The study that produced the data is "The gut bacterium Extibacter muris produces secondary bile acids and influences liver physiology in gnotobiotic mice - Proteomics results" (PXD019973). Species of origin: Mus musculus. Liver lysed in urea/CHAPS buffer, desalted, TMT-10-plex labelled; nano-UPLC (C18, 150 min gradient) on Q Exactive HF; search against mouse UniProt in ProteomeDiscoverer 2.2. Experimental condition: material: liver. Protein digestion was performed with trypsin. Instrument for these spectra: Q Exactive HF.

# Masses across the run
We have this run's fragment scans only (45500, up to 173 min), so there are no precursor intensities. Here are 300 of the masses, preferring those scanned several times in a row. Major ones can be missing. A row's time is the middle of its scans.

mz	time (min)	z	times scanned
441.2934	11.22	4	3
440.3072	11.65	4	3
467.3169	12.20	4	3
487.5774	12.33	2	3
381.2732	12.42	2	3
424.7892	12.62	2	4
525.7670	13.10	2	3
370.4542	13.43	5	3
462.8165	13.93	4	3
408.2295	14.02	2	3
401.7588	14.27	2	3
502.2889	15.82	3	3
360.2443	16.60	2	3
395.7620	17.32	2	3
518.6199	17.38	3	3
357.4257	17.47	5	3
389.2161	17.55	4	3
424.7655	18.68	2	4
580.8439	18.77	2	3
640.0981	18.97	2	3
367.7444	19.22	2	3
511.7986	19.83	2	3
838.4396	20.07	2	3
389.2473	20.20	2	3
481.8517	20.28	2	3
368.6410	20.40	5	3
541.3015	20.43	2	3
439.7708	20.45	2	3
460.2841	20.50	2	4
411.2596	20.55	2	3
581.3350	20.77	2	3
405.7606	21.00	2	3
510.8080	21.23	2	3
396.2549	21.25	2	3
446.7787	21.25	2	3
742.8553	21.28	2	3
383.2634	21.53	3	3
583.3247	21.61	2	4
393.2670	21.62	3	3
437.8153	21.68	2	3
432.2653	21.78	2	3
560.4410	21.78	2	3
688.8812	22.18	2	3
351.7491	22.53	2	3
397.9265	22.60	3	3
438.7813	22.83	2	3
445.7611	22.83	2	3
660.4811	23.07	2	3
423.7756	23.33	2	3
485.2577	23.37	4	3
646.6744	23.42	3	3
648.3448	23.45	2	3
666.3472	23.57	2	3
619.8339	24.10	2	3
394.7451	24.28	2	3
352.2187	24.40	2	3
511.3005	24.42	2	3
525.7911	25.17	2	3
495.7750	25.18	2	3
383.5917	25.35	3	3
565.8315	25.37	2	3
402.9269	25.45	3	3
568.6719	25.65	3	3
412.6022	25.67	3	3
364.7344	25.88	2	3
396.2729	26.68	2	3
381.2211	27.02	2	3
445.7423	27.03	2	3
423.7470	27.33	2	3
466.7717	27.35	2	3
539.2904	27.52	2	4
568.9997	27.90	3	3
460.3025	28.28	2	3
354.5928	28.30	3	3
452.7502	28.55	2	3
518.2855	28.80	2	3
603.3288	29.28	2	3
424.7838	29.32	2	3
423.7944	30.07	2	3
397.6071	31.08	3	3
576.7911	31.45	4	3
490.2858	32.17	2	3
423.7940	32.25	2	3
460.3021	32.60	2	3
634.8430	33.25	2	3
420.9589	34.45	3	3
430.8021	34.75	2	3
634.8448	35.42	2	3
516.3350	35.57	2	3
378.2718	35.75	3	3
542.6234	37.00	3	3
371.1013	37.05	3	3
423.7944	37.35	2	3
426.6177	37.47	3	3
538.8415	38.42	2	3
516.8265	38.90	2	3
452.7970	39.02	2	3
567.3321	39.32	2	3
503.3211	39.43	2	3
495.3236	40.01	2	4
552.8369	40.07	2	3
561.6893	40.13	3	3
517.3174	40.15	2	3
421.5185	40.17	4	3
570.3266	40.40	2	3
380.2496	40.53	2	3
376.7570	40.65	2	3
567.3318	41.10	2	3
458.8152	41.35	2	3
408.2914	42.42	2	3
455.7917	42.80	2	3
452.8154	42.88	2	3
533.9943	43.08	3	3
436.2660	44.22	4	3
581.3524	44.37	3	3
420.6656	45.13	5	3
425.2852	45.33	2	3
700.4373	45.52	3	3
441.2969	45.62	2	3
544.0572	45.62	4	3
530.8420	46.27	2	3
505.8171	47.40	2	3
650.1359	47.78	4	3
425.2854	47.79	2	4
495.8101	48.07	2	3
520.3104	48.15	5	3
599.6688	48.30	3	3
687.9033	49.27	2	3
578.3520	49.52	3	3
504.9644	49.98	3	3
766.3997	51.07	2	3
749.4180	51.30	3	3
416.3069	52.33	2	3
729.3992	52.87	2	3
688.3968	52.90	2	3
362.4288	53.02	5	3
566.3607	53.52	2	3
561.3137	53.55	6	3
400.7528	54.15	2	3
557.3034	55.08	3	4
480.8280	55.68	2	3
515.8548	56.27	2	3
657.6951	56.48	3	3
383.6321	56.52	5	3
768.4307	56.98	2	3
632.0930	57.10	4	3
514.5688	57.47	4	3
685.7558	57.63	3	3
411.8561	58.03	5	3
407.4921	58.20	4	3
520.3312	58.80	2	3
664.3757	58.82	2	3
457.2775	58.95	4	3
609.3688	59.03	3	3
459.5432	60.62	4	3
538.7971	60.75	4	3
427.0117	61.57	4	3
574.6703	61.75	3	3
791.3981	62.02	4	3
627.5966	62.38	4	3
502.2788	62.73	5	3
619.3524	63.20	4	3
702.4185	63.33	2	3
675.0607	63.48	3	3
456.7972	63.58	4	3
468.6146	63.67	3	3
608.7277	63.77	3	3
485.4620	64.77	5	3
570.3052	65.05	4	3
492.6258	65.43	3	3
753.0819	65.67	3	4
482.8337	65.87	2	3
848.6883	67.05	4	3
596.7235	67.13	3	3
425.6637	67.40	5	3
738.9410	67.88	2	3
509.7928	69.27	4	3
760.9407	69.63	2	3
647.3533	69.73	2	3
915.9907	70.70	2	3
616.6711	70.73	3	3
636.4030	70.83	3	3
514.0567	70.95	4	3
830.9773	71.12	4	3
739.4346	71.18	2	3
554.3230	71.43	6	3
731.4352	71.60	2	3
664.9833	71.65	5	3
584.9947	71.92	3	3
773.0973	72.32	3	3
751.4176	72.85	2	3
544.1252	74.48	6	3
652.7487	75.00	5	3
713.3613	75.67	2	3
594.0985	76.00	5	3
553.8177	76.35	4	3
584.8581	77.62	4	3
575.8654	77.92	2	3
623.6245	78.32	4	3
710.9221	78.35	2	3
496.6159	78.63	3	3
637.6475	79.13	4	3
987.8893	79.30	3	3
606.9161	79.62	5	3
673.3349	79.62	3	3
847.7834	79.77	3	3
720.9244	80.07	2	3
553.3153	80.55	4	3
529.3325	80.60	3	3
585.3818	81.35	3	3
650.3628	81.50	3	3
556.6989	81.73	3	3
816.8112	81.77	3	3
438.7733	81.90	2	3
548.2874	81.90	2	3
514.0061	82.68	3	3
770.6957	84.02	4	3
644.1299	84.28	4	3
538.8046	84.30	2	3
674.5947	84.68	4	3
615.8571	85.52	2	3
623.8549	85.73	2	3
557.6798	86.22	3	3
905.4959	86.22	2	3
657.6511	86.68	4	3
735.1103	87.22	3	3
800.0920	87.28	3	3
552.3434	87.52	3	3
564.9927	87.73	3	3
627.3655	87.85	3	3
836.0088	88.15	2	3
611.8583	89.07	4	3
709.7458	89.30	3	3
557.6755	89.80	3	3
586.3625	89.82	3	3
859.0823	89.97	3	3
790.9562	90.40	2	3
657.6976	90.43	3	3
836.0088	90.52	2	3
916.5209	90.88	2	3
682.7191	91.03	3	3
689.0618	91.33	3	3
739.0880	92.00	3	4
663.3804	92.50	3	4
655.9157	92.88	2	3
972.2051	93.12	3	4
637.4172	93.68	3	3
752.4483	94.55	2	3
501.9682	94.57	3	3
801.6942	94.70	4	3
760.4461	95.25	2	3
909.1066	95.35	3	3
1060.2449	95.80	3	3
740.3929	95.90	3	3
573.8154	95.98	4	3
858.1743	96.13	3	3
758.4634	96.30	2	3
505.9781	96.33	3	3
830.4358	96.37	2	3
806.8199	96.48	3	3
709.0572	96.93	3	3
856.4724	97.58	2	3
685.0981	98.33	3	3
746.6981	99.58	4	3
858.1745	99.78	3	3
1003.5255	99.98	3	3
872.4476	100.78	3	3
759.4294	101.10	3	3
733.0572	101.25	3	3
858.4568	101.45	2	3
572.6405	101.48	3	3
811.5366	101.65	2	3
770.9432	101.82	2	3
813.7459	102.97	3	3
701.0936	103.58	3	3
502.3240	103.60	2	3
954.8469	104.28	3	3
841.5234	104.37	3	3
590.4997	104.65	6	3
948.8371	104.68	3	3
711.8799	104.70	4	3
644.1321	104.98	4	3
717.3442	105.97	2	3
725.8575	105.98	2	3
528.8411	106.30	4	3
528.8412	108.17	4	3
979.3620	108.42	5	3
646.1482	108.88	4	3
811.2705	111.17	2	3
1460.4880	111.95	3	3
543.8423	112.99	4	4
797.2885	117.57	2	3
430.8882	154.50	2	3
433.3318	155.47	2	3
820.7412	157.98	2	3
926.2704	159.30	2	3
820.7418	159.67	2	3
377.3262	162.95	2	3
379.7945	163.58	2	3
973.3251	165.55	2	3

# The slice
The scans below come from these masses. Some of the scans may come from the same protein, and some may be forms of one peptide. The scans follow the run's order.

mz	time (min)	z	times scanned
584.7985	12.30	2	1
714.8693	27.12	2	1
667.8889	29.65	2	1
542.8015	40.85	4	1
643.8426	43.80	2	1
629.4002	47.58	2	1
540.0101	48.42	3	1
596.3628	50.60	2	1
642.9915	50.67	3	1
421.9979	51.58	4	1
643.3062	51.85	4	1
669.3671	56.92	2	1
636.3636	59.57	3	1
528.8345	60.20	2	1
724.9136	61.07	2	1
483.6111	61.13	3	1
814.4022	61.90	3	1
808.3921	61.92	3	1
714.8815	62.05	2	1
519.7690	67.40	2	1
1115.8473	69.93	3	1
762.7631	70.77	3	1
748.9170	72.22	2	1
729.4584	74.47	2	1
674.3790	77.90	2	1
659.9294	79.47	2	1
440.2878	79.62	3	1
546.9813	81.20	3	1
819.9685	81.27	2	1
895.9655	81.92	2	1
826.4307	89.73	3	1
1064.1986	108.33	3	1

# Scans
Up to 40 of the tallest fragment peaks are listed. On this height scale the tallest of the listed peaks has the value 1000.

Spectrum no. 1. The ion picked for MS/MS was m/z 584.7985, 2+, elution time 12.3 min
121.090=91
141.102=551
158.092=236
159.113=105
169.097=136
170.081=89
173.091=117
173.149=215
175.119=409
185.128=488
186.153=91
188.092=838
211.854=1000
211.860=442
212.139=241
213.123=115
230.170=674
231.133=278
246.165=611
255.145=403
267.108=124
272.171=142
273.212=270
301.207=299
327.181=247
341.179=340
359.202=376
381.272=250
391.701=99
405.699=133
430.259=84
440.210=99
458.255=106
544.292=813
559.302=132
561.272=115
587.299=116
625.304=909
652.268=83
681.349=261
Fragment matches: 175.119 (y1); 272.171 (y2); 359.202 (y3); 625.304 (y5); 301.207 (b1); 544.292 (b3); 681.349 (b4); 341.179 (b4++); 405.699 (b5++); 158.092 (y1-NH3); 255.145 (y2-NH3); 440.210 (b6-H2O++); 273.212 (a1); 230.170 (intact tag)
ID: [TMT6plex]-AQDHESPR (firm, 99%)
From: a variant or close relative of Sorbin and SH3 domain-containing protein 2 (Sorbs2, Q3UTJ2)

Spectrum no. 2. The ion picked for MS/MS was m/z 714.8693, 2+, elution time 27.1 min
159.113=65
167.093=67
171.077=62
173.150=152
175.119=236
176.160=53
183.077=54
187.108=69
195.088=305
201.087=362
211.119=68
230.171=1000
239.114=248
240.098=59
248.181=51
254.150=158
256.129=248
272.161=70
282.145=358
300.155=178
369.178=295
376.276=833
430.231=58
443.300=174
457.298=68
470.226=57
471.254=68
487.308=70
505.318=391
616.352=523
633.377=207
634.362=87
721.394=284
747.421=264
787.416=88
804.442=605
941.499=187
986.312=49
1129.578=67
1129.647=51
Fragment matches: 376.276 (y1); 505.318 (y2); 633.377 (y3); 747.421 (y4); 804.442 (y5); 941.499 (y6); 471.254 (y6++); 1129.578 (y8); 201.087 (b2); 300.155 (b3); 487.308 (y2-H2O); 616.352 (y3-NH3); 787.416 (y5-NH3); 183.077 (b2-H2O); 282.145 (b3-H2O); 369.178 (b4-H2O); 470.226 (b5-H2O); 272.161 (a3); 159.113 (int. SV-CO); 167.093 (int. HG-CO); 187.108 (int. SV); 195.088 (int. HG); 211.119 (int. TH-CO); 239.114 (int. TH); 230.171 (intact tag)
ID: [Acetyl]-ASVSTHGNQEK[TMT6plex] (firm, 99%)
From: OCIA domain-containing protein 2 (Ociad2, Q9D8W7)

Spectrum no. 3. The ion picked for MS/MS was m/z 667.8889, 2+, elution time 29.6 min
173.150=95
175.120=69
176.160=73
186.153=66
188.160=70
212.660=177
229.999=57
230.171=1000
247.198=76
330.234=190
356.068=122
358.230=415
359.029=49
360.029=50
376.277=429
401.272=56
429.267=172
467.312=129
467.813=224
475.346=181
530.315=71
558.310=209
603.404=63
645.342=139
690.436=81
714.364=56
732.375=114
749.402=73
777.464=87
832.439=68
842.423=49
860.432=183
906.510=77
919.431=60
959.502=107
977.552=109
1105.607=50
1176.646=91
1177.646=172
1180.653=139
Fragment matches: 376.277 (y1); 475.346 (y2); 603.404 (y3); 690.436 (y4); 777.464 (y5); 906.510 (y6); 977.552 (y7); 358.230 (b1); 429.267 (b2); 558.310 (b3); 645.342 (b4); 732.375 (b5); 860.432 (b6); 959.502 (b7); 714.364 (b5-H2O); 842.423 (b6-H2O); 330.234 (a1); 401.272 (a2); 530.315 (a3); 832.439 (a6); 230.171 (intact tag)
ID: [TMT6plex]-QAESSQVK[TMT6plex] (firm, 99%)
From: Kininogen, LMW (Q7M084)

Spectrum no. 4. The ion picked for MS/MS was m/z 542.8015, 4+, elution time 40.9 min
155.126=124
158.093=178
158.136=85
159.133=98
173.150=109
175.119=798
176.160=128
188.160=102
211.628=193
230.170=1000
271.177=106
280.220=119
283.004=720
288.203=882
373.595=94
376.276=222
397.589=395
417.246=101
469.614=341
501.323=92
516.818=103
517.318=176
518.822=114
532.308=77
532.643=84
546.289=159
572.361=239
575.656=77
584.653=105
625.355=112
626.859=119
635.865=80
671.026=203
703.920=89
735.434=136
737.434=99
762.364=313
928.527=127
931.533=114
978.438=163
Fragment matches: 175.119 (y1); 288.203 (y2); 417.246 (y3); 546.289 (y4); 762.364 (y6); 978.438 (y8); 397.589 (b4+++); 703.920 (b6++); 469.614 (b6+++); 584.653 (b9+++); 158.093 (y1-NH3); 271.177 (y2-NH3); 230.170 (intact tag)
ID: [TMT6plex]-K[TMT6plex]MK[TMT6plex]DTDSEEEIR (firm, 99%)
From: Calmodulin-1 (Calm1, P0DP26) (or a close relative)

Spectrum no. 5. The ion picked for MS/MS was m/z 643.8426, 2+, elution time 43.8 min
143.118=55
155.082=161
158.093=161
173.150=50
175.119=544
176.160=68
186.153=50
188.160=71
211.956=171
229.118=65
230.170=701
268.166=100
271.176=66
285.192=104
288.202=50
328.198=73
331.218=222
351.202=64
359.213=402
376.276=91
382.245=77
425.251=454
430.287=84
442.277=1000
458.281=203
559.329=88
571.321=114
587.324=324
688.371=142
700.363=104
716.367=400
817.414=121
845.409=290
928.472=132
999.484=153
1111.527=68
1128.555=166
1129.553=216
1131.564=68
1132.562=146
Fragment matches: 175.119 (y1); 288.202 (y2); 442.277 (y4); 571.321 (y5); 700.363 (y6); 928.472 (y8); 359.213 (b1); 458.281 (b2); 587.324 (b3); 716.367 (b4); 845.409 (b5); 999.484 (b7); 158.093 (y1-NH3); 271.176 (y2-NH3); 328.198 (y3-NH3); 425.251 (y4-NH3); 331.218 (a1); 430.287 (a2); 559.329 (a3); 688.371 (a4); 817.414 (a5); 155.082 (int. PG); 229.118 (int. VE); 268.166 (int. PGL); 230.170 (intact tag)
ID: [TMT6plex]-EVEEEPGLR (firm, 99%)
From: Hypoxia up-regulated protein 1 (Hyou1, Q9JKR6)

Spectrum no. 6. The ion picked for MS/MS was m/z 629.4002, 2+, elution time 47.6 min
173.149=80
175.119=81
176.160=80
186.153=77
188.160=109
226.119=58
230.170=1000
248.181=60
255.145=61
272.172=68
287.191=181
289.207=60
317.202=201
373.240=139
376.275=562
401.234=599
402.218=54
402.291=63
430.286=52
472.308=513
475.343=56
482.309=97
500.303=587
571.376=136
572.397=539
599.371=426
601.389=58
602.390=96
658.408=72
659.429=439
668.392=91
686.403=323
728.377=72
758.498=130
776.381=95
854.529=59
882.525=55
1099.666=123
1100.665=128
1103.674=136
Fragment matches: 376.275 (y1); 475.343 (y2); 572.397 (y3); 659.429 (y4); 758.498 (y5); 287.191 (b1); 401.234 (b2); 500.303 (b3); 599.371 (b4); 686.403 (b5); 882.525 (b7); 668.392 (b5-H2O); 373.240 (a2); 472.308 (a3); 571.376 (a4); 658.408 (a5); 854.529 (a7); 230.170 (intact tag)
ID: [TMT6plex]-GNVVSPVK[TMT6plex] (firm, 99%)
From: Pro-cathepsin H (Ctsh, P49935)

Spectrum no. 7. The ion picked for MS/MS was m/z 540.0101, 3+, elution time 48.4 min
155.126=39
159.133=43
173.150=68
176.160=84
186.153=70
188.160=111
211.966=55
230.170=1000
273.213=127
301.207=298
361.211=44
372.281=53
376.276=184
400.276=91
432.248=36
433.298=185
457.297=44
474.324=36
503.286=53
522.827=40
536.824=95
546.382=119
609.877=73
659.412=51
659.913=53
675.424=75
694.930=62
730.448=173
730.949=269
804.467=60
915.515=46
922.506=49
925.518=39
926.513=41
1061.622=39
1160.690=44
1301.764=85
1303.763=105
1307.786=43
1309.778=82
Fragment matches: 376.276 (y1); 433.298 (y2); 546.382 (y3); 675.424 (y4); 804.467 (y5); 609.877 (y7++); 659.412 (y8++); 301.207 (b1); 400.276 (b2); 457.297 (b3); 536.824 (b6++); 273.213 (a1); 372.281 (a2); 230.170 (intact tag); 659.913 (y8++ 13C)
ID: [TMT6plex]-AVGK[TMT6plex]EELGK[TMT6plex] (firm, 99%)
From: Hypoxia up-regulated protein 1 (Hyou1, Q9JKR6)

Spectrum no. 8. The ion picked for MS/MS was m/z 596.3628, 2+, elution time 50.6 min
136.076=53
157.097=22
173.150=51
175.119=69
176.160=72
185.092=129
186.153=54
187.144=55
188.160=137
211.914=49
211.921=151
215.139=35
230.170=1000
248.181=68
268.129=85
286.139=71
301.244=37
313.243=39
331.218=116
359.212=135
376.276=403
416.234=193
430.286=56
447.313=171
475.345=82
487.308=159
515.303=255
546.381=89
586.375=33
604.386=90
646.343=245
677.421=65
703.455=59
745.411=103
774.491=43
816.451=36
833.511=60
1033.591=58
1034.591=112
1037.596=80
Fragment matches: 376.276 (y1); 447.313 (y2); 546.381 (y3); 677.421 (y4); 833.511 (y6); 359.212 (b1); 416.234 (b2); 515.303 (b3); 646.343 (b4); 745.411 (b5); 816.451 (b6); 430.286 (y2-NH3); 331.218 (a1); 487.308 (a3); 157.097 (int. GV); 230.170 (intact tag)
ID: [TMT6plex]-EGVMVAK[TMT6plex] (firm, 99%)
From: Small ribosomal subunit protein eS10 (Rps10, P63325) (or a close relative)

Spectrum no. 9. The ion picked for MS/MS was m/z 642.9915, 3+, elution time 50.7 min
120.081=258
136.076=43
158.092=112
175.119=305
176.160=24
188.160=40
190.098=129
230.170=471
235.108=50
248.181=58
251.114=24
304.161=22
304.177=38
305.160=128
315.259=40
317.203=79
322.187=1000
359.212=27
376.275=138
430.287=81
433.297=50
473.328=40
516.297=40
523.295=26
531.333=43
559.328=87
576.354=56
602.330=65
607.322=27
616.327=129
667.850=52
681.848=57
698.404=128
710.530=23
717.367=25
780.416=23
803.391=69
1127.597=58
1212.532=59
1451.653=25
Fragment matches: 175.119 (y1); 322.187 (y2); 1212.532 (y12); 317.203 (b1); 430.287 (b2); 559.328 (b3); 616.327 (b10++); 681.848 (b11++); 717.367 (b12++); 803.391 (b14++); 158.092 (y1-NH3); 304.177 (y2-H2O); 305.160 (y2-NH3); 698.404 (b4-NH3); 1127.597 (b9-NH3); 607.322 (b10-H2O++); 531.333 (a3); 120.081 (Imm-F); 230.170 (intact tag)
ID: [TMT6plex]-SLERPSSSASMAGDFR (firm, 99%)
From: Sorbin and SH3 domain-containing protein 2 (Sorbs2, Q3UTJ2)

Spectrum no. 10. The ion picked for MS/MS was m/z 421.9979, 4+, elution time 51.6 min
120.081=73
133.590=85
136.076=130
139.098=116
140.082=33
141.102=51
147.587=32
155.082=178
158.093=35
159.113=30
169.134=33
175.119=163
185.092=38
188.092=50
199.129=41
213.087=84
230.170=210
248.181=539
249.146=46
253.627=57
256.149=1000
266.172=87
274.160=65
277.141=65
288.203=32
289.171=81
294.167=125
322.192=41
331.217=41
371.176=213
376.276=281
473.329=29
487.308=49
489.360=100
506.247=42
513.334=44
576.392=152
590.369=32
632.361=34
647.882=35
Fragment matches: no assignments
ID: none found

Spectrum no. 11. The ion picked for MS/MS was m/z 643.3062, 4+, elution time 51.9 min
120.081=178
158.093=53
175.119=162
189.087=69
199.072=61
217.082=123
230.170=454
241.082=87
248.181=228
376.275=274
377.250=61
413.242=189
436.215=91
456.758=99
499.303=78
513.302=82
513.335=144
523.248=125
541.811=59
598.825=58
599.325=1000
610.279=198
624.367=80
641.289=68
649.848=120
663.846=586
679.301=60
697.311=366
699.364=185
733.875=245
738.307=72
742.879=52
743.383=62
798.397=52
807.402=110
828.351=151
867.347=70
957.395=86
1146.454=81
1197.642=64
Fragment matches: 175.119 (y1); 436.215 (y4); 523.248 (y5); 610.279 (y6); 697.311 (y7); 828.351 (y8); 957.395 (y9); 413.242 (b5++); 456.758 (b6++); 513.302 (b7++); 541.811 (b8++); 1197.642 (b9); 599.325 (b9++); 663.846 (b10++); 699.364 (b11++); 742.879 (b12++); 807.402 (b13++); 158.093 (y1-NH3); 679.301 (y7-H2O); 733.875 (b12-H2O++); 798.397 (b13-H2O++); 189.087 (int. SE-CO); 199.072 (int. SE-H2O); 217.082 (int. SE); 230.170 (intact tag); 743.383 (b12++ 13C)
ID: [TMT6plex]-VRPQDSIGDEASEEMSSSSSSR (good, 90%)
From: Seminal vesicle secretory protein 4 (Svs4, P18419)

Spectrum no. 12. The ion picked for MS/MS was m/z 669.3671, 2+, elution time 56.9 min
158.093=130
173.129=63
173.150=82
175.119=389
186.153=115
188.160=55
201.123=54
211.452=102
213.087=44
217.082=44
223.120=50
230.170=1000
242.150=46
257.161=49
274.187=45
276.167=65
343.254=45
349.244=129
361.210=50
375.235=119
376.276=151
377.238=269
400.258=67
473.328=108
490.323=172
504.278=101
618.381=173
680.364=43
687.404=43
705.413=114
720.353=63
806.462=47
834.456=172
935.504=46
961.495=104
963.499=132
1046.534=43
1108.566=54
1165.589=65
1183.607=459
Fragment matches: 175.119 (y1); 274.187 (y2); 375.235 (y3); 504.278 (y4); 720.353 (y6); 961.495 (y8); 377.238 (b1); 490.323 (b2); 618.381 (b3); 705.413 (b4); 834.456 (b5); 963.499 (b6); 158.093 (y1-NH3); 257.161 (y2-NH3); 687.404 (b4-H2O); 1046.534 (b7-H2O); 349.244 (a1); 806.462 (a5); 935.504 (a6); 173.129 (int. TV-CO); 201.123 (int. TV); 217.082 (int. SE); 242.150 (int. LQ); 230.170 (intact tag)
ID: [TMT6plex]-FLQSEETVR (firm, 99%)
From: Seminal vesicle secretory protein 4 (Svs4, P18419)

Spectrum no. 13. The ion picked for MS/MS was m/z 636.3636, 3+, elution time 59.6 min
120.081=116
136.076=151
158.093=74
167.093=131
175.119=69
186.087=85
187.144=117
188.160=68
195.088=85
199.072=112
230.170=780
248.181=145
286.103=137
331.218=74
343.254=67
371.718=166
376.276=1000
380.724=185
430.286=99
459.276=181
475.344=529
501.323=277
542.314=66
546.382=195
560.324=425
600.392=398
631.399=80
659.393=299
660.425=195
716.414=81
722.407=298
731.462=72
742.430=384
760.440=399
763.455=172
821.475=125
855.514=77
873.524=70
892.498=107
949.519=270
Fragment matches: 376.276 (y1); 475.344 (y2); 546.382 (y3); 660.425 (y4); 731.462 (y5); 331.218 (b1); 459.276 (b2); 560.324 (b3); 659.393 (b4); 760.440 (b5); 873.524 (b6); 542.314 (b3-H2O); 742.430 (b5-H2O); 855.514 (b6-H2O); 631.399 (a4); 158.093 (int. AN-CO); 186.087 (int. AN); 230.170 (intact tag)
ID: [TMT6plex]-TQTVTISDTANAVK[TMT6plex] (firm, 99%)
From: Protein 4.1 (Epb41, B6ZHC8)

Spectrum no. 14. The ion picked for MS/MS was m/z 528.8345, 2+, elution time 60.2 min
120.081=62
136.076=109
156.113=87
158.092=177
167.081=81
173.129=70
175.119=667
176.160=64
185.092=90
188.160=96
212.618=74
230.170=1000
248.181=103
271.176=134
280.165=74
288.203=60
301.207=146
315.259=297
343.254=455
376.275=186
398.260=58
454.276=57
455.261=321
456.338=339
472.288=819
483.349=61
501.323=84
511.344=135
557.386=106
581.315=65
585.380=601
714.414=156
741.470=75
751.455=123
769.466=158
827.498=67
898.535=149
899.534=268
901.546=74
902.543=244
Fragment matches: 175.119 (y1); 288.203 (y2); 472.288 (y4); 714.414 (y6); 343.254 (b1); 456.338 (b2); 585.380 (b3); 769.466 (b5); 158.092 (y1-NH3); 271.176 (y2-NH3); 454.276 (y4-H2O); 455.261 (y4-NH3); 751.455 (b5-H2O); 315.259 (a1); 557.386 (a3); 741.470 (a5); 167.081 (int. PS-H2O); 185.092 (int. PS); 230.170 (intact tag)
ID: [TMT6plex]-IIEPSLR (good, 95%)
From: Ubiquitin-ribosomal protein eL40 fusion protein (Uba52, P62984)

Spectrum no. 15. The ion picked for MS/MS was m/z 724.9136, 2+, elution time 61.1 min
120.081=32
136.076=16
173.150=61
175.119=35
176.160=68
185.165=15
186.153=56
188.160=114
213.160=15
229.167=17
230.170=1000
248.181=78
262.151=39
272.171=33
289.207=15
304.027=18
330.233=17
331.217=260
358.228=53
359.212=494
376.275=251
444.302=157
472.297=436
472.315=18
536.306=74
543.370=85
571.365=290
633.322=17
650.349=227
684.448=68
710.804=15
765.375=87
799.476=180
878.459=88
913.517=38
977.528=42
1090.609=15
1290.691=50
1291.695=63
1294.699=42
Fragment matches: 376.275 (y1); 536.306 (y2); 650.349 (y3); 765.375 (y4); 878.459 (y5); 977.528 (y6); 1090.609 (y7); 359.212 (b1); 472.297 (b2); 571.365 (b3); 684.448 (b4); 799.476 (b5); 913.517 (b6); 633.322 (y3-NH3); 331.217 (a1); 444.302 (a2); 543.370 (a3); 185.165 (int. LV-CO); 213.160 (int. LV); 230.170 (intact tag)
ID: [TMT6plex]-ELVLDNC[Carbamidomethyl]K[TMT6plex] (firm, 99%)
From: Acidic leucine-rich nuclear phosphoprotein 32 family member A (Anp32a, O35381) (or a close relative)

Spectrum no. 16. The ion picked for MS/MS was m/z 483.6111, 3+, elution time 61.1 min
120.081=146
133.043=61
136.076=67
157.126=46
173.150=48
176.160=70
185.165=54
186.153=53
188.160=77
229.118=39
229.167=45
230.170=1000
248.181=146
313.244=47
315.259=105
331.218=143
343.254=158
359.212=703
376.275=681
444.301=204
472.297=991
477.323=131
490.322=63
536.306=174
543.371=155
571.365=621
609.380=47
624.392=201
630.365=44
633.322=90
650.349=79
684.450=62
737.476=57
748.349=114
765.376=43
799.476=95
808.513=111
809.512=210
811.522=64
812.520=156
The same neutral mass as scan 15, in a different charge state and at about the same time. Recurring here: that scan's b2, b3, b4, b5, y1, y2, y3 and y4.
Fragment matches: 376.275 (y1); 536.306 (y2); 650.349 (y3); 765.376 (y4); 359.212 (b1); 472.297 (b2); 571.365 (b3); 684.450 (b4); 799.476 (b5); 633.322 (y3-NH3); 748.349 (y4-NH3); 331.218 (a1); 444.301 (a2); 543.371 (a3); 229.118 (int. LD); 133.043 (Imm-C(cam)); 230.170 (intact tag)
ID: [TMT6plex]-ELVLDNC[Carbamidomethyl]K[TMT6plex] (firm, 99%)
From: Acidic leucine-rich nuclear phosphoprotein 32 family member A (Anp32a, O35381) (or a close relative)

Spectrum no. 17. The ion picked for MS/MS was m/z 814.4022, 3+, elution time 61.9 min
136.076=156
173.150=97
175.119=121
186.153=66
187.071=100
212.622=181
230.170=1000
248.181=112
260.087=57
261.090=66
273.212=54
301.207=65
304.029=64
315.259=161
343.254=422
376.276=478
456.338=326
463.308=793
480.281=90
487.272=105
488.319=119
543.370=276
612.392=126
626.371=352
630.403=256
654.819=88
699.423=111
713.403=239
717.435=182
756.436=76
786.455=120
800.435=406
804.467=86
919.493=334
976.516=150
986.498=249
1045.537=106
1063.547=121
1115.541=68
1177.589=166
Fragment matches: 376.276 (y1); 463.308 (y2); 626.371 (y3); 713.403 (y4); 800.435 (y5); 986.498 (y7); 1115.541 (y8); 343.254 (b1); 456.338 (b2); 543.370 (b3); 630.403 (b4); 717.435 (b5); 804.467 (b6); 919.493 (b7); 976.516 (b8); 1063.547 (b9); 1177.589 (b10); 612.392 (b4-H2O); 699.423 (b5-H2O); 786.455 (b6-H2O); 1045.537 (b9-H2O); 315.259 (a1); 187.071 (int. EG); 260.087 (int. SDG); 136.076 (Imm-Y); 230.170 (intact tag)
ID: [TMT6plex]-IISSSSDGSNM[Oxidation]EGESSYSK[TMT6plex] as its M+2 isotope (good, 90%)
From: Seminal vesicle secretory protein 4 (Svs4, P18419)

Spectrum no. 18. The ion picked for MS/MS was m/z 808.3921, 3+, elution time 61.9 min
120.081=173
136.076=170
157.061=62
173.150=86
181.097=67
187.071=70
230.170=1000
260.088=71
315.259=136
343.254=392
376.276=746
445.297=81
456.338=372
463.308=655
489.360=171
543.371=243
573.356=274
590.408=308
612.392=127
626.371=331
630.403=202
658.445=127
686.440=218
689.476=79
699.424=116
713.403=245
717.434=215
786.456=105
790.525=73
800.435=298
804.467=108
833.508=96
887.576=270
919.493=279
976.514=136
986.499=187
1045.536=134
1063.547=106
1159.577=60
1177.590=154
Fragment matches: 376.276 (y1); 463.308 (y2); 626.371 (y3); 713.403 (y4); 800.435 (y5); 986.499 (y7); 343.254 (b1); 456.338 (b2); 543.371 (b3); 630.403 (b4); 717.434 (b5); 804.467 (b6); 919.493 (b7); 976.514 (b8); 1063.547 (b9); 1177.590 (b10); 445.297 (y2-H2O); 612.392 (b4-H2O); 699.424 (b5-H2O); 786.456 (b6-H2O); 1045.536 (b9-H2O); 1159.577 (b10-H2O); 315.259 (a1); 187.071 (int. EG); 260.088 (int. SDG); 136.076 (Imm-Y); 230.170 (intact tag)
ID: [TMT6plex]-IISSSSDGSNMEGESSYSK[TMT6plex] (firm, 99%)
From: Seminal vesicle secretory protein 4 (Svs4, P18419)

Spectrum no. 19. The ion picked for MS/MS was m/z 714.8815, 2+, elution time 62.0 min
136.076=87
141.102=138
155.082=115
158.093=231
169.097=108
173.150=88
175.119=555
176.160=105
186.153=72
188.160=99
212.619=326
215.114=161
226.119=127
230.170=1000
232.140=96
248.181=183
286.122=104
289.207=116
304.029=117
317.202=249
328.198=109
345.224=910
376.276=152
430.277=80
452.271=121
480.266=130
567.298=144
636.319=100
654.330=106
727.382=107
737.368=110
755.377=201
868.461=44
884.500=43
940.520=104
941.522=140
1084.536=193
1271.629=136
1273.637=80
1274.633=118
Fragment matches: 175.119 (y1); 232.140 (y2); 345.224 (y3); 317.202 (b1); 480.266 (b2); 567.298 (b3); 654.330 (b4); 755.377 (b5); 868.461 (b6); 1084.536 (b8); 158.093 (y1-NH3); 215.114 (y2-NH3); 328.198 (y3-NH3); 636.319 (b4-H2O); 737.368 (b5-H2O); 289.207 (a1); 452.271 (a2); 727.382 (a5); 136.076 (Imm-Y); 230.170 (intact tag)
ID: [TMT6plex]-SYSSTLTDLGR (firm, 99%)
From: Sorbin and SH3 domain-containing protein 2 (Sorbs2, Q3UTJ2)

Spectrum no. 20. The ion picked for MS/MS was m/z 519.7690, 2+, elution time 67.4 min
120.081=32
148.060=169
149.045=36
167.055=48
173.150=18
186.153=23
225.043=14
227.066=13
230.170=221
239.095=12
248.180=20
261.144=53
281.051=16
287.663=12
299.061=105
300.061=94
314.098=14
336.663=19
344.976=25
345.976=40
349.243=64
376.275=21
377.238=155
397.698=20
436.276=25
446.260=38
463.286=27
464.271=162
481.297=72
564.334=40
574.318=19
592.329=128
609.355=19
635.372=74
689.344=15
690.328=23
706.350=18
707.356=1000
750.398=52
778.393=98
Fragment matches: 148.060 (y1); 261.144 (y2); 377.238 (b1); 464.271 (b2); 592.329 (b3); 707.356 (b4); 778.393 (b5); 446.260 (b2-H2O); 574.318 (b3-H2O); 689.344 (b4-H2O); 690.328 (b4-NH3); 349.243 (a1); 436.276 (a2); 564.334 (a3); 750.398 (a5); 120.081 (Imm-F); 230.170 (intact tag)
ID: [TMT6plex]-FSQDALE (firm, 99%)
From: Seminal vesicle secretory protein 4 (Svs4, P18419)

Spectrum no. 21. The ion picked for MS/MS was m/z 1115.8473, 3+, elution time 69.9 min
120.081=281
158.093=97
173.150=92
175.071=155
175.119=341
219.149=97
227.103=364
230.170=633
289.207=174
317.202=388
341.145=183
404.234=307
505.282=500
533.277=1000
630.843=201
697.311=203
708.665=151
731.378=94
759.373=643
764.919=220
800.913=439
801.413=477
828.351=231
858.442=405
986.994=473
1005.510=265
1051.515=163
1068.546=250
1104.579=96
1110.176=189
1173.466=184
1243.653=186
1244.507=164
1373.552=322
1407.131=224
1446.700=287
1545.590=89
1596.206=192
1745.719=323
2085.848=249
Against scan 11, the neutral mass is about 775.32 Da heavier. Shared peaks include that scan's y1, y7 and y8. Shifted by that mass, divided by the ion's charge: that scan's b5++ to 800.913 (b12++ here), b9++ to 986.994 (b16++ here), b10++ to 1051.515 (b17++ here).
Fragment matches: 175.119 (y1); 697.311 (y7); 828.351 (y8); 1173.466 (y11); 1244.507 (y12); 1373.552 (y13); 1545.590 (y15); 1745.719 (y17); 2085.848 (y20); 1407.131 (y26++); 317.202 (b1); 404.234 (b2); 533.277 (b3); 759.373 (b5); 858.442 (b6); 1005.510 (b7); 1104.579 (b8); 630.843 (b9++); 800.913 (b12++); 986.994 (b16++); 1051.515 (b17++); 158.093 (y1-NH3); 1243.653 (b9-NH3); 289.207 (a1); 505.282 (a3); 731.378 (a5); 1110.176 (precursor-NH3+++); 175.071 (int. SS); 227.103 (int. EP); 341.145 (int. PQD); 120.081 (Imm-F); 230.170 (intact tag); 801.413 (b12++ 13C)
ID: [TMT6plex]-SSEPEVFVRPQDSIGDEASEEMSSSSSSR (firm, 99%)
From: Seminal vesicle secretory protein 4 (Svs4, P18419)

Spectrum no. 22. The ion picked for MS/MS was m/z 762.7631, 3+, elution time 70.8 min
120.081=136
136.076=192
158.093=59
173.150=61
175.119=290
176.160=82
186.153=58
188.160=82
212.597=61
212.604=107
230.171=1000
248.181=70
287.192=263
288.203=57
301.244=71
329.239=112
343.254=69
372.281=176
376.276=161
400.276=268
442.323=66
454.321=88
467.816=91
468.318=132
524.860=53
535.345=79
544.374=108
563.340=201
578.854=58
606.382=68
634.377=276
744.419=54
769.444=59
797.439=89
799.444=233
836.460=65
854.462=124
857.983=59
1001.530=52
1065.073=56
Fragment matches: 175.119 (y1); 799.444 (y7); 578.854 (y8++); 287.192 (b1); 400.276 (b2); 563.340 (b3); 634.377 (b4); 797.439 (b5); 854.462 (b6); 1001.530 (b7); 744.419 (b9++); 836.460 (b11++); 158.093 (y1-NH3); 372.281 (a2); 535.345 (a3); 606.382 (a4); 769.444 (a5); 120.081 (Imm-F); 136.076 (Imm-Y); 230.171 (intact tag)
ID: [TMT6plex]-GIYAYGFEK[TMT6plex]PSAIQQR (firm, 99%)
From: Eukaryotic initiation factor 4A-I (Eif4a1, P60843) (or a close relative)

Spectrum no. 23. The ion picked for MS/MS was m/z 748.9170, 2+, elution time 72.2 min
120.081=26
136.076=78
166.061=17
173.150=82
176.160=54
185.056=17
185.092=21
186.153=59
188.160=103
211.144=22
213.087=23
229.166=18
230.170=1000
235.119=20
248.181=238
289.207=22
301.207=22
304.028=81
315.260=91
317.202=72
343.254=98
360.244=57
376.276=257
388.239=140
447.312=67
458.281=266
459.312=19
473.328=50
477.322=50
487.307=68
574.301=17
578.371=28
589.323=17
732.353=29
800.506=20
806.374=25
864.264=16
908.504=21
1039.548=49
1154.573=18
Fragment matches: 376.276 (y1); 477.322 (y2); 578.371 (y3); 908.504 (y6); 1039.548 (y7); 1154.573 (y8); 343.254 (b1); 458.281 (b2); 589.323 (b3); 806.374 (b5); 459.312 (y2-H2O); 315.260 (a1); 230.170 (intact tag)
ID: [TMT6plex]-IN[Deamidated]MC[Carbamidomethyl]GLTTK[TMT6plex] (firm, 99%)
From: Aspartate aminotransferase, cytoplasmic (Got1, P05201)

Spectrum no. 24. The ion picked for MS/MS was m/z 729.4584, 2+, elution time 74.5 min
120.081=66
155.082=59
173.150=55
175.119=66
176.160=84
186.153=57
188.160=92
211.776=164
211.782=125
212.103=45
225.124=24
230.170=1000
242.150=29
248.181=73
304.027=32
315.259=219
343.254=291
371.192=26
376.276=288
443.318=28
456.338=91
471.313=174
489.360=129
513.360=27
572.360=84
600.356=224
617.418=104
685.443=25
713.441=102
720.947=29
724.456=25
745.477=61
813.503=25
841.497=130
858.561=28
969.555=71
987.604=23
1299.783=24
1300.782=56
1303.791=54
Fragment matches: 376.276 (y1); 489.360 (y2); 617.418 (y3); 745.477 (y4); 858.561 (y5); 987.604 (y6); 343.254 (b1); 471.313 (b2); 600.356 (b3); 713.441 (b4); 841.497 (b5); 969.555 (b6); 315.259 (a1); 443.318 (a2); 572.360 (a3); 685.443 (a4); 813.503 (a5); 720.947 (precursor-NH3++); 242.150 (int. LQ); 371.192 (int. QEL); 230.170 (intact tag)
ID: [TMT6plex]-LQELQQLK[TMT6plex] (firm, 99%)
From: Interferon-induced 35 kDa protein homolog (Ifi35, Q9D8C4)

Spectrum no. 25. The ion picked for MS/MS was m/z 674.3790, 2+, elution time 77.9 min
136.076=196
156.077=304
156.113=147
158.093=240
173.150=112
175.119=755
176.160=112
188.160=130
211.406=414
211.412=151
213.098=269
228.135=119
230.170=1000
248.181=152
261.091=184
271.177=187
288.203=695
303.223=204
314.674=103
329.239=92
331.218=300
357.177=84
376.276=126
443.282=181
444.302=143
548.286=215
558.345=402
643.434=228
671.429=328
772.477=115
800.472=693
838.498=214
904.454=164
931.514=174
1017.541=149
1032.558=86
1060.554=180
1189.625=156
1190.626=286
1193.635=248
Fragment matches: 175.119 (y1); 288.203 (y2); 548.286 (y4); 904.454 (y8); 1017.541 (y9); 331.218 (b1); 444.302 (b2); 558.345 (b4); 671.429 (b5); 800.472 (b6); 931.514 (b7); 1060.554 (b8); 158.093 (y1-NH3); 271.177 (y2-NH3); 303.223 (a1); 643.434 (a5); 772.477 (a6); 1032.558 (a8); 228.135 (int. LGG); 261.091 (int. EM); 357.177 (int. GGLE); 230.170 (intact tag)
ID: [TMT6plex]-TLGGLEMELR (firm, 99%)
From: Hypoxia up-regulated protein 1 (Hyou1, Q9JKR6)

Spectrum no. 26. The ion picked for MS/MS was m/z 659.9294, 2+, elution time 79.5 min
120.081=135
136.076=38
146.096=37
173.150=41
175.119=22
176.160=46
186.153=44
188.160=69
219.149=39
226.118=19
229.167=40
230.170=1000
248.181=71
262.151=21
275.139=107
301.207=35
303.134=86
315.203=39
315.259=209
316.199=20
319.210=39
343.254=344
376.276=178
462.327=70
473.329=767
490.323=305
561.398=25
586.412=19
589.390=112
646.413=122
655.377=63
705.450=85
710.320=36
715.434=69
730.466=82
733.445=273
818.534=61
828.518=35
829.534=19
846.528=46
Fragment matches: 376.276 (y1); 473.329 (y2); 586.412 (y3); 730.466 (y5); 829.534 (y6); 343.254 (b1); 490.323 (b2); 589.390 (b3); 646.413 (b4); 733.445 (b5); 846.528 (b6); 715.434 (b5-H2O); 828.518 (b6-H2O); 315.259 (a1); 462.327 (a2); 561.398 (a3); 705.450 (a5); 818.534 (a6); 120.081 (Imm-F); 230.170 (intact tag)
ID: [TMT6plex]-LFVGSIPK[TMT6plex] (firm, 99%)
From: Heterogeneous nuclear ribonucleoprotein Q (Syncrip, Q7TMK9)

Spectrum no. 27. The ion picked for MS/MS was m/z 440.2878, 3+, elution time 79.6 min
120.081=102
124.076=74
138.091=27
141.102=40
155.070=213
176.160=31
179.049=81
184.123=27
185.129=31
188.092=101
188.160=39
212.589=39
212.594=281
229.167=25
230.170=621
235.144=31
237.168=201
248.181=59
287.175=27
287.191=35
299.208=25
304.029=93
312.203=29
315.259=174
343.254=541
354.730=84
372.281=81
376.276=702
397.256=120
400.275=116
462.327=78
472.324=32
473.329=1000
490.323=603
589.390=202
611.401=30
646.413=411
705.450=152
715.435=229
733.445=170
Same neutral mass as scan 26, at another charge and at about the same time. Recurring here: that scan's b1, b2, b3, b4, b5, y1 and y2.
Fragment matches: 376.276 (y1); 473.329 (y2); 237.168 (y2++); 343.254 (b1); 490.323 (b2); 589.390 (b3); 646.413 (b4); 733.445 (b5); 715.435 (b5-H2O); 315.259 (a1); 462.327 (a2); 705.450 (a5); 120.081 (Imm-F); 230.170 (intact tag)
ID: [TMT6plex]-LFVGSIPK[TMT6plex] (firm, 99%)
From: Heterogeneous nuclear ribonucleoprotein Q (Syncrip, Q7TMK9)

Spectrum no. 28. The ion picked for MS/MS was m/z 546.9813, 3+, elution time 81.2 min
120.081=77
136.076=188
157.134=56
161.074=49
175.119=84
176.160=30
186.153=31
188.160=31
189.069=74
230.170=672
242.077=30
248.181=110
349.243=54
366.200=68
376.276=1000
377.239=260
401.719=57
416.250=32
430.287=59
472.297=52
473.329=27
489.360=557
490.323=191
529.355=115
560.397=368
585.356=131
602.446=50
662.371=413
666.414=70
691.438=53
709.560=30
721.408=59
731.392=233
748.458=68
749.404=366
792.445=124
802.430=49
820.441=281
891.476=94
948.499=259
Fragment matches: 376.276 (y1); 489.360 (y2); 560.397 (y3); 691.438 (y4); 748.458 (y5); 377.239 (b1); 490.323 (b2); 662.371 (b4); 749.404 (b5); 820.441 (b6); 891.476 (b7); 948.499 (b8); 731.392 (b5-H2O); 802.430 (b6-H2O); 349.243 (a1); 721.408 (a5); 792.445 (a6); 161.074 (int. GM-CO); 189.069 (int. GM); 120.081 (Imm-F); 230.170 (intact tag)
ID: [TMT6plex]-FLGDSAAGMAIK[TMT6plex] (firm, 99%)
From: Hypoxia up-regulated protein 1 (Hyou1, Q9JKR6)

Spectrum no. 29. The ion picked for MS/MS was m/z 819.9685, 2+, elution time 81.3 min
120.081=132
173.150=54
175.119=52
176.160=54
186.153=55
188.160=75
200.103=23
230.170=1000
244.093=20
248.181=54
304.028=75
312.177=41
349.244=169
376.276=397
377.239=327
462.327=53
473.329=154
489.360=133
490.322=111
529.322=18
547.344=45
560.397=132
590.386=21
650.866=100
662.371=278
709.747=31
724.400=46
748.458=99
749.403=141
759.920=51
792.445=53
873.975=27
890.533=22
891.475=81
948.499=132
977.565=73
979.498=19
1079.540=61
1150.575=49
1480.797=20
Same neutral mass as scan 28, in a different charge state and at about the same time. The peaks in common include scan 28's b4, b5, b7, b8, y1, y2, y3 and y5.
Fragment matches: 376.276 (y1); 489.360 (y2); 560.397 (y3); 748.458 (y5); 890.533 (y7); 977.565 (y8); 377.239 (b1); 490.322 (b2); 547.344 (b3); 662.371 (b4); 749.403 (b5); 891.475 (b7); 948.499 (b8); 1079.540 (b9); 1150.575 (b10); 349.244 (a1); 462.327 (a2); 200.103 (int. AAG); 120.081 (Imm-F); 230.170 (intact tag)
ID: [TMT6plex]-FLGDSAAGMAIK[TMT6plex] (firm, 99%)
From: Hypoxia up-regulated protein 1 (Hyou1, Q9JKR6)

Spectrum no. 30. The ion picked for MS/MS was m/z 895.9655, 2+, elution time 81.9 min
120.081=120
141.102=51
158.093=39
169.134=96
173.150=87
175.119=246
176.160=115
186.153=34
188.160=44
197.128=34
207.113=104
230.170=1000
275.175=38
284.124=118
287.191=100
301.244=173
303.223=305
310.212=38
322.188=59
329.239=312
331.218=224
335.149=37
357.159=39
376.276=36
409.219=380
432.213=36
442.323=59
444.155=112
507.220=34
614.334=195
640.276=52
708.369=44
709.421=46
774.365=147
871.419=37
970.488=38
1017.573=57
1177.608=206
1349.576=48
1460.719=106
Fragment matches: 175.119 (y1); 322.188 (y2); 409.219 (y3); 708.369 (y6); 1017.573 (y9); 1177.608 (y10); 1460.719 (y13); 331.218 (b1); 614.334 (b4); 774.365 (b5); 871.419 (b6); 970.488 (b7); 158.093 (y1-NH3); 507.220 (y4-NH3); 303.223 (a1); 169.134 (int. PV-CO); 197.128 (int. PV); 284.124 (int. PAD); 310.212 (int. PVI); 357.159 (int. C[Carbamidomethyl]PV); 444.155 (int. PADC[Carbamidomethyl]); 640.276 (int. PADC[Carbamidomethyl]PV); 120.081 (Imm-F); 230.170 (intact tag)
ID: [TMT6plex]-TPADC[Carbamidomethyl]PVIAIDSFR (firm, 99%)
From: Endoplasmic reticulum resident protein 44 (Erp44, Q9D1Q6)

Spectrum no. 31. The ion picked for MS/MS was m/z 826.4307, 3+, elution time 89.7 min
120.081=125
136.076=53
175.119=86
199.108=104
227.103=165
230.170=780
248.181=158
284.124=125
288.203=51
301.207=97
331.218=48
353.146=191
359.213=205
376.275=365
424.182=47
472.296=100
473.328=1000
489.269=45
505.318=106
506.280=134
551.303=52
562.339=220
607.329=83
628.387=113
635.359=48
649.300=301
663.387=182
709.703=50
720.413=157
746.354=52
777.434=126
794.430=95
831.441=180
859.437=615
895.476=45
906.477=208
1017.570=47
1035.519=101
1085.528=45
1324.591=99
Fragment matches: 376.275 (y1); 473.328 (y2); 489.269 (b2); 649.300 (b3); 746.354 (b4); 859.437 (b5); 1085.528 (b7); 906.477 (y15-NH3++); 831.441 (a5); 199.108 (int. PE-CO); 227.103 (int. PE); 284.124 (int. PEG); 120.081 (Imm-F); 230.170 (intact tag)
ID: [TMT6plex]-VC[Carbamidomethyl]C[Carbamidomethyl]PLPEGSALVTFEDPK[TMT6plex] (good, 90%)
From: Interferon-induced 35 kDa protein homolog (Ifi35, Q9D8C4)

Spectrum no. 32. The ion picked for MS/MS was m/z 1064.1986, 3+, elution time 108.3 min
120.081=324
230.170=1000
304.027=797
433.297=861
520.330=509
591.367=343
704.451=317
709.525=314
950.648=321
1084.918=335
Fragment matches: 433.297 (y2); 520.330 (y3); 591.367 (y4); 704.451 (y5); 120.081 (Imm-F); 230.170 (intact tag)
ID: [TMT6plex]-NQGAC[Carbamidomethyl]GSC[Carbamidomethyl]WTFSTTGALESAVAIASGK[TMT6plex] as its M+1 isotope (tentative, 60%)
From: Pro-cathepsin H (Ctsh, P49935), if the peptide is right

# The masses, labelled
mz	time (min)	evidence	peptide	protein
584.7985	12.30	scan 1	[TMT6plex]-AQDHESPR	a variant or close relative of Sorbs2
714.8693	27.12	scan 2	[Acetyl]-ASVSTHGNQEK[TMT6plex]	Ociad2
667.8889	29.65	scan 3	[TMT6plex]-QAESSQVK[TMT6plex]	Kininogen, LMW (Q7M084)
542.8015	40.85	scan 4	[TMT6plex]-K[TMT6plex]MK[TMT6plex]DTDSEEEIR	Calm1 (or a close relative)
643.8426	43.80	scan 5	[TMT6plex]-EVEEEPGLR	Hyou1
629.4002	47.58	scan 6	[TMT6plex]-GNVVSPVK[TMT6plex]	Ctsh
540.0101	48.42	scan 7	[TMT6plex]-AVGK[TMT6plex]EELGK[TMT6plex]	Hyou1
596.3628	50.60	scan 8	[TMT6plex]-EGVMVAK[TMT6plex]	Rps10 (or a close relative)
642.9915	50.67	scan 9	[TMT6plex]-SLERPSSSASMAGDFR	Sorbs2
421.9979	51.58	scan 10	unknown	-
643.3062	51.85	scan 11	[TMT6plex]-VRPQDSIGDEASEEMSSSSSSR	Svs4
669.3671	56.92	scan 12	[TMT6plex]-FLQSEETVR	Svs4
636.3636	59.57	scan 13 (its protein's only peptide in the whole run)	[TMT6plex]-TQTVTISDTANAVK[TMT6plex]	Epb41 (rests on one peptide)
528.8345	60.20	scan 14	[TMT6plex]-IIEPSLR	Uba52
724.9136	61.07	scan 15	[TMT6plex]-ELVLDNC[Carbamidomethyl]K[TMT6plex]	Anp32a (or a close relative)
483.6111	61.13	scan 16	[TMT6plex]-ELVLDNC[Carbamidomethyl]K[TMT6plex]	Anp32a (or a close relative)
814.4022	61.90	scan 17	[TMT6plex]-IISSSSDGSNM[Oxidation]EGESSYSK[TMT6plex] as its M+2 isotope	Svs4
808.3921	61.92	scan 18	[TMT6plex]-IISSSSDGSNMEGESSYSK[TMT6plex]	Svs4
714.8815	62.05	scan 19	[TMT6plex]-SYSSTLTDLGR	Sorbs2
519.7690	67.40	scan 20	[TMT6plex]-FSQDALE	Svs4
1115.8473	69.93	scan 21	[TMT6plex]-SSEPEVFVRPQDSIGDEASEEMSSSSSSR	Svs4
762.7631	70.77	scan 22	[TMT6plex]-GIYAYGFEK[TMT6plex]PSAIQQR	Eif4a1 (or a close relative)
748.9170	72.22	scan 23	[TMT6plex]-IN[Deamidated]MC[Carbamidomethyl]GLTTK[TMT6plex]	Got1
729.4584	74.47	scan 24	[TMT6plex]-LQELQQLK[TMT6plex]	Ifi35
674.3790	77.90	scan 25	[TMT6plex]-TLGGLEMELR	Hyou1
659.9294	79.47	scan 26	[TMT6plex]-LFVGSIPK[TMT6plex]	Syncrip
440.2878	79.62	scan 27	[TMT6plex]-LFVGSIPK[TMT6plex]	Syncrip
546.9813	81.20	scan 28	[TMT6plex]-FLGDSAAGMAIK[TMT6plex]	Hyou1
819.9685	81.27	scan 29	[TMT6plex]-FLGDSAAGMAIK[TMT6plex]	Hyou1
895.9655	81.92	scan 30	[TMT6plex]-TPADC[Carbamidomethyl]PVIAIDSFR	Erp44
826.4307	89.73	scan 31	[TMT6plex]-VC[Carbamidomethyl]C[Carbamidomethyl]PLPEGSALVTFEDPK[TMT6plex]	Ifi35
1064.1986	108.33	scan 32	[TMT6plex]-NQGAC[Carbamidomethyl]GSC[Carbamidomethyl]WTFSTTGALESAVAIASGK[TMT6plex] as its M+1 isotope (uncertain)	Ctsh, if the peptide is right

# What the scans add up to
- Scans 1, 9 and 19: 3 peptides of Sorbin and SH3 domain-containing protein 2 (Sorbs2, Q3UTJ2) or of its close relatives.
- Scans 5, 7, 25, 28 and 29: 4 peptides of Hypoxia up-regulated protein 1 (Hyou1, Q9JKR6). These scans cover residues 80-91, 269-278, 399-407 and 452-460 of its 999 residues.
- Scans 11, 12, 17, 18, 20 and 21: 5 peptides of Seminal vesicle secretory protein 4 (Svs4, P18419). These scans cover residues 28-36, 50-78, 83-101 and 107-113 of its 113 residues.
- Scans 24 and 31: 2 peptides of Interferon-induced 35 kDa protein homolog (Ifi35, Q9D8C4). These scans cover residues 23-30 and 72-89 of its 286 residues.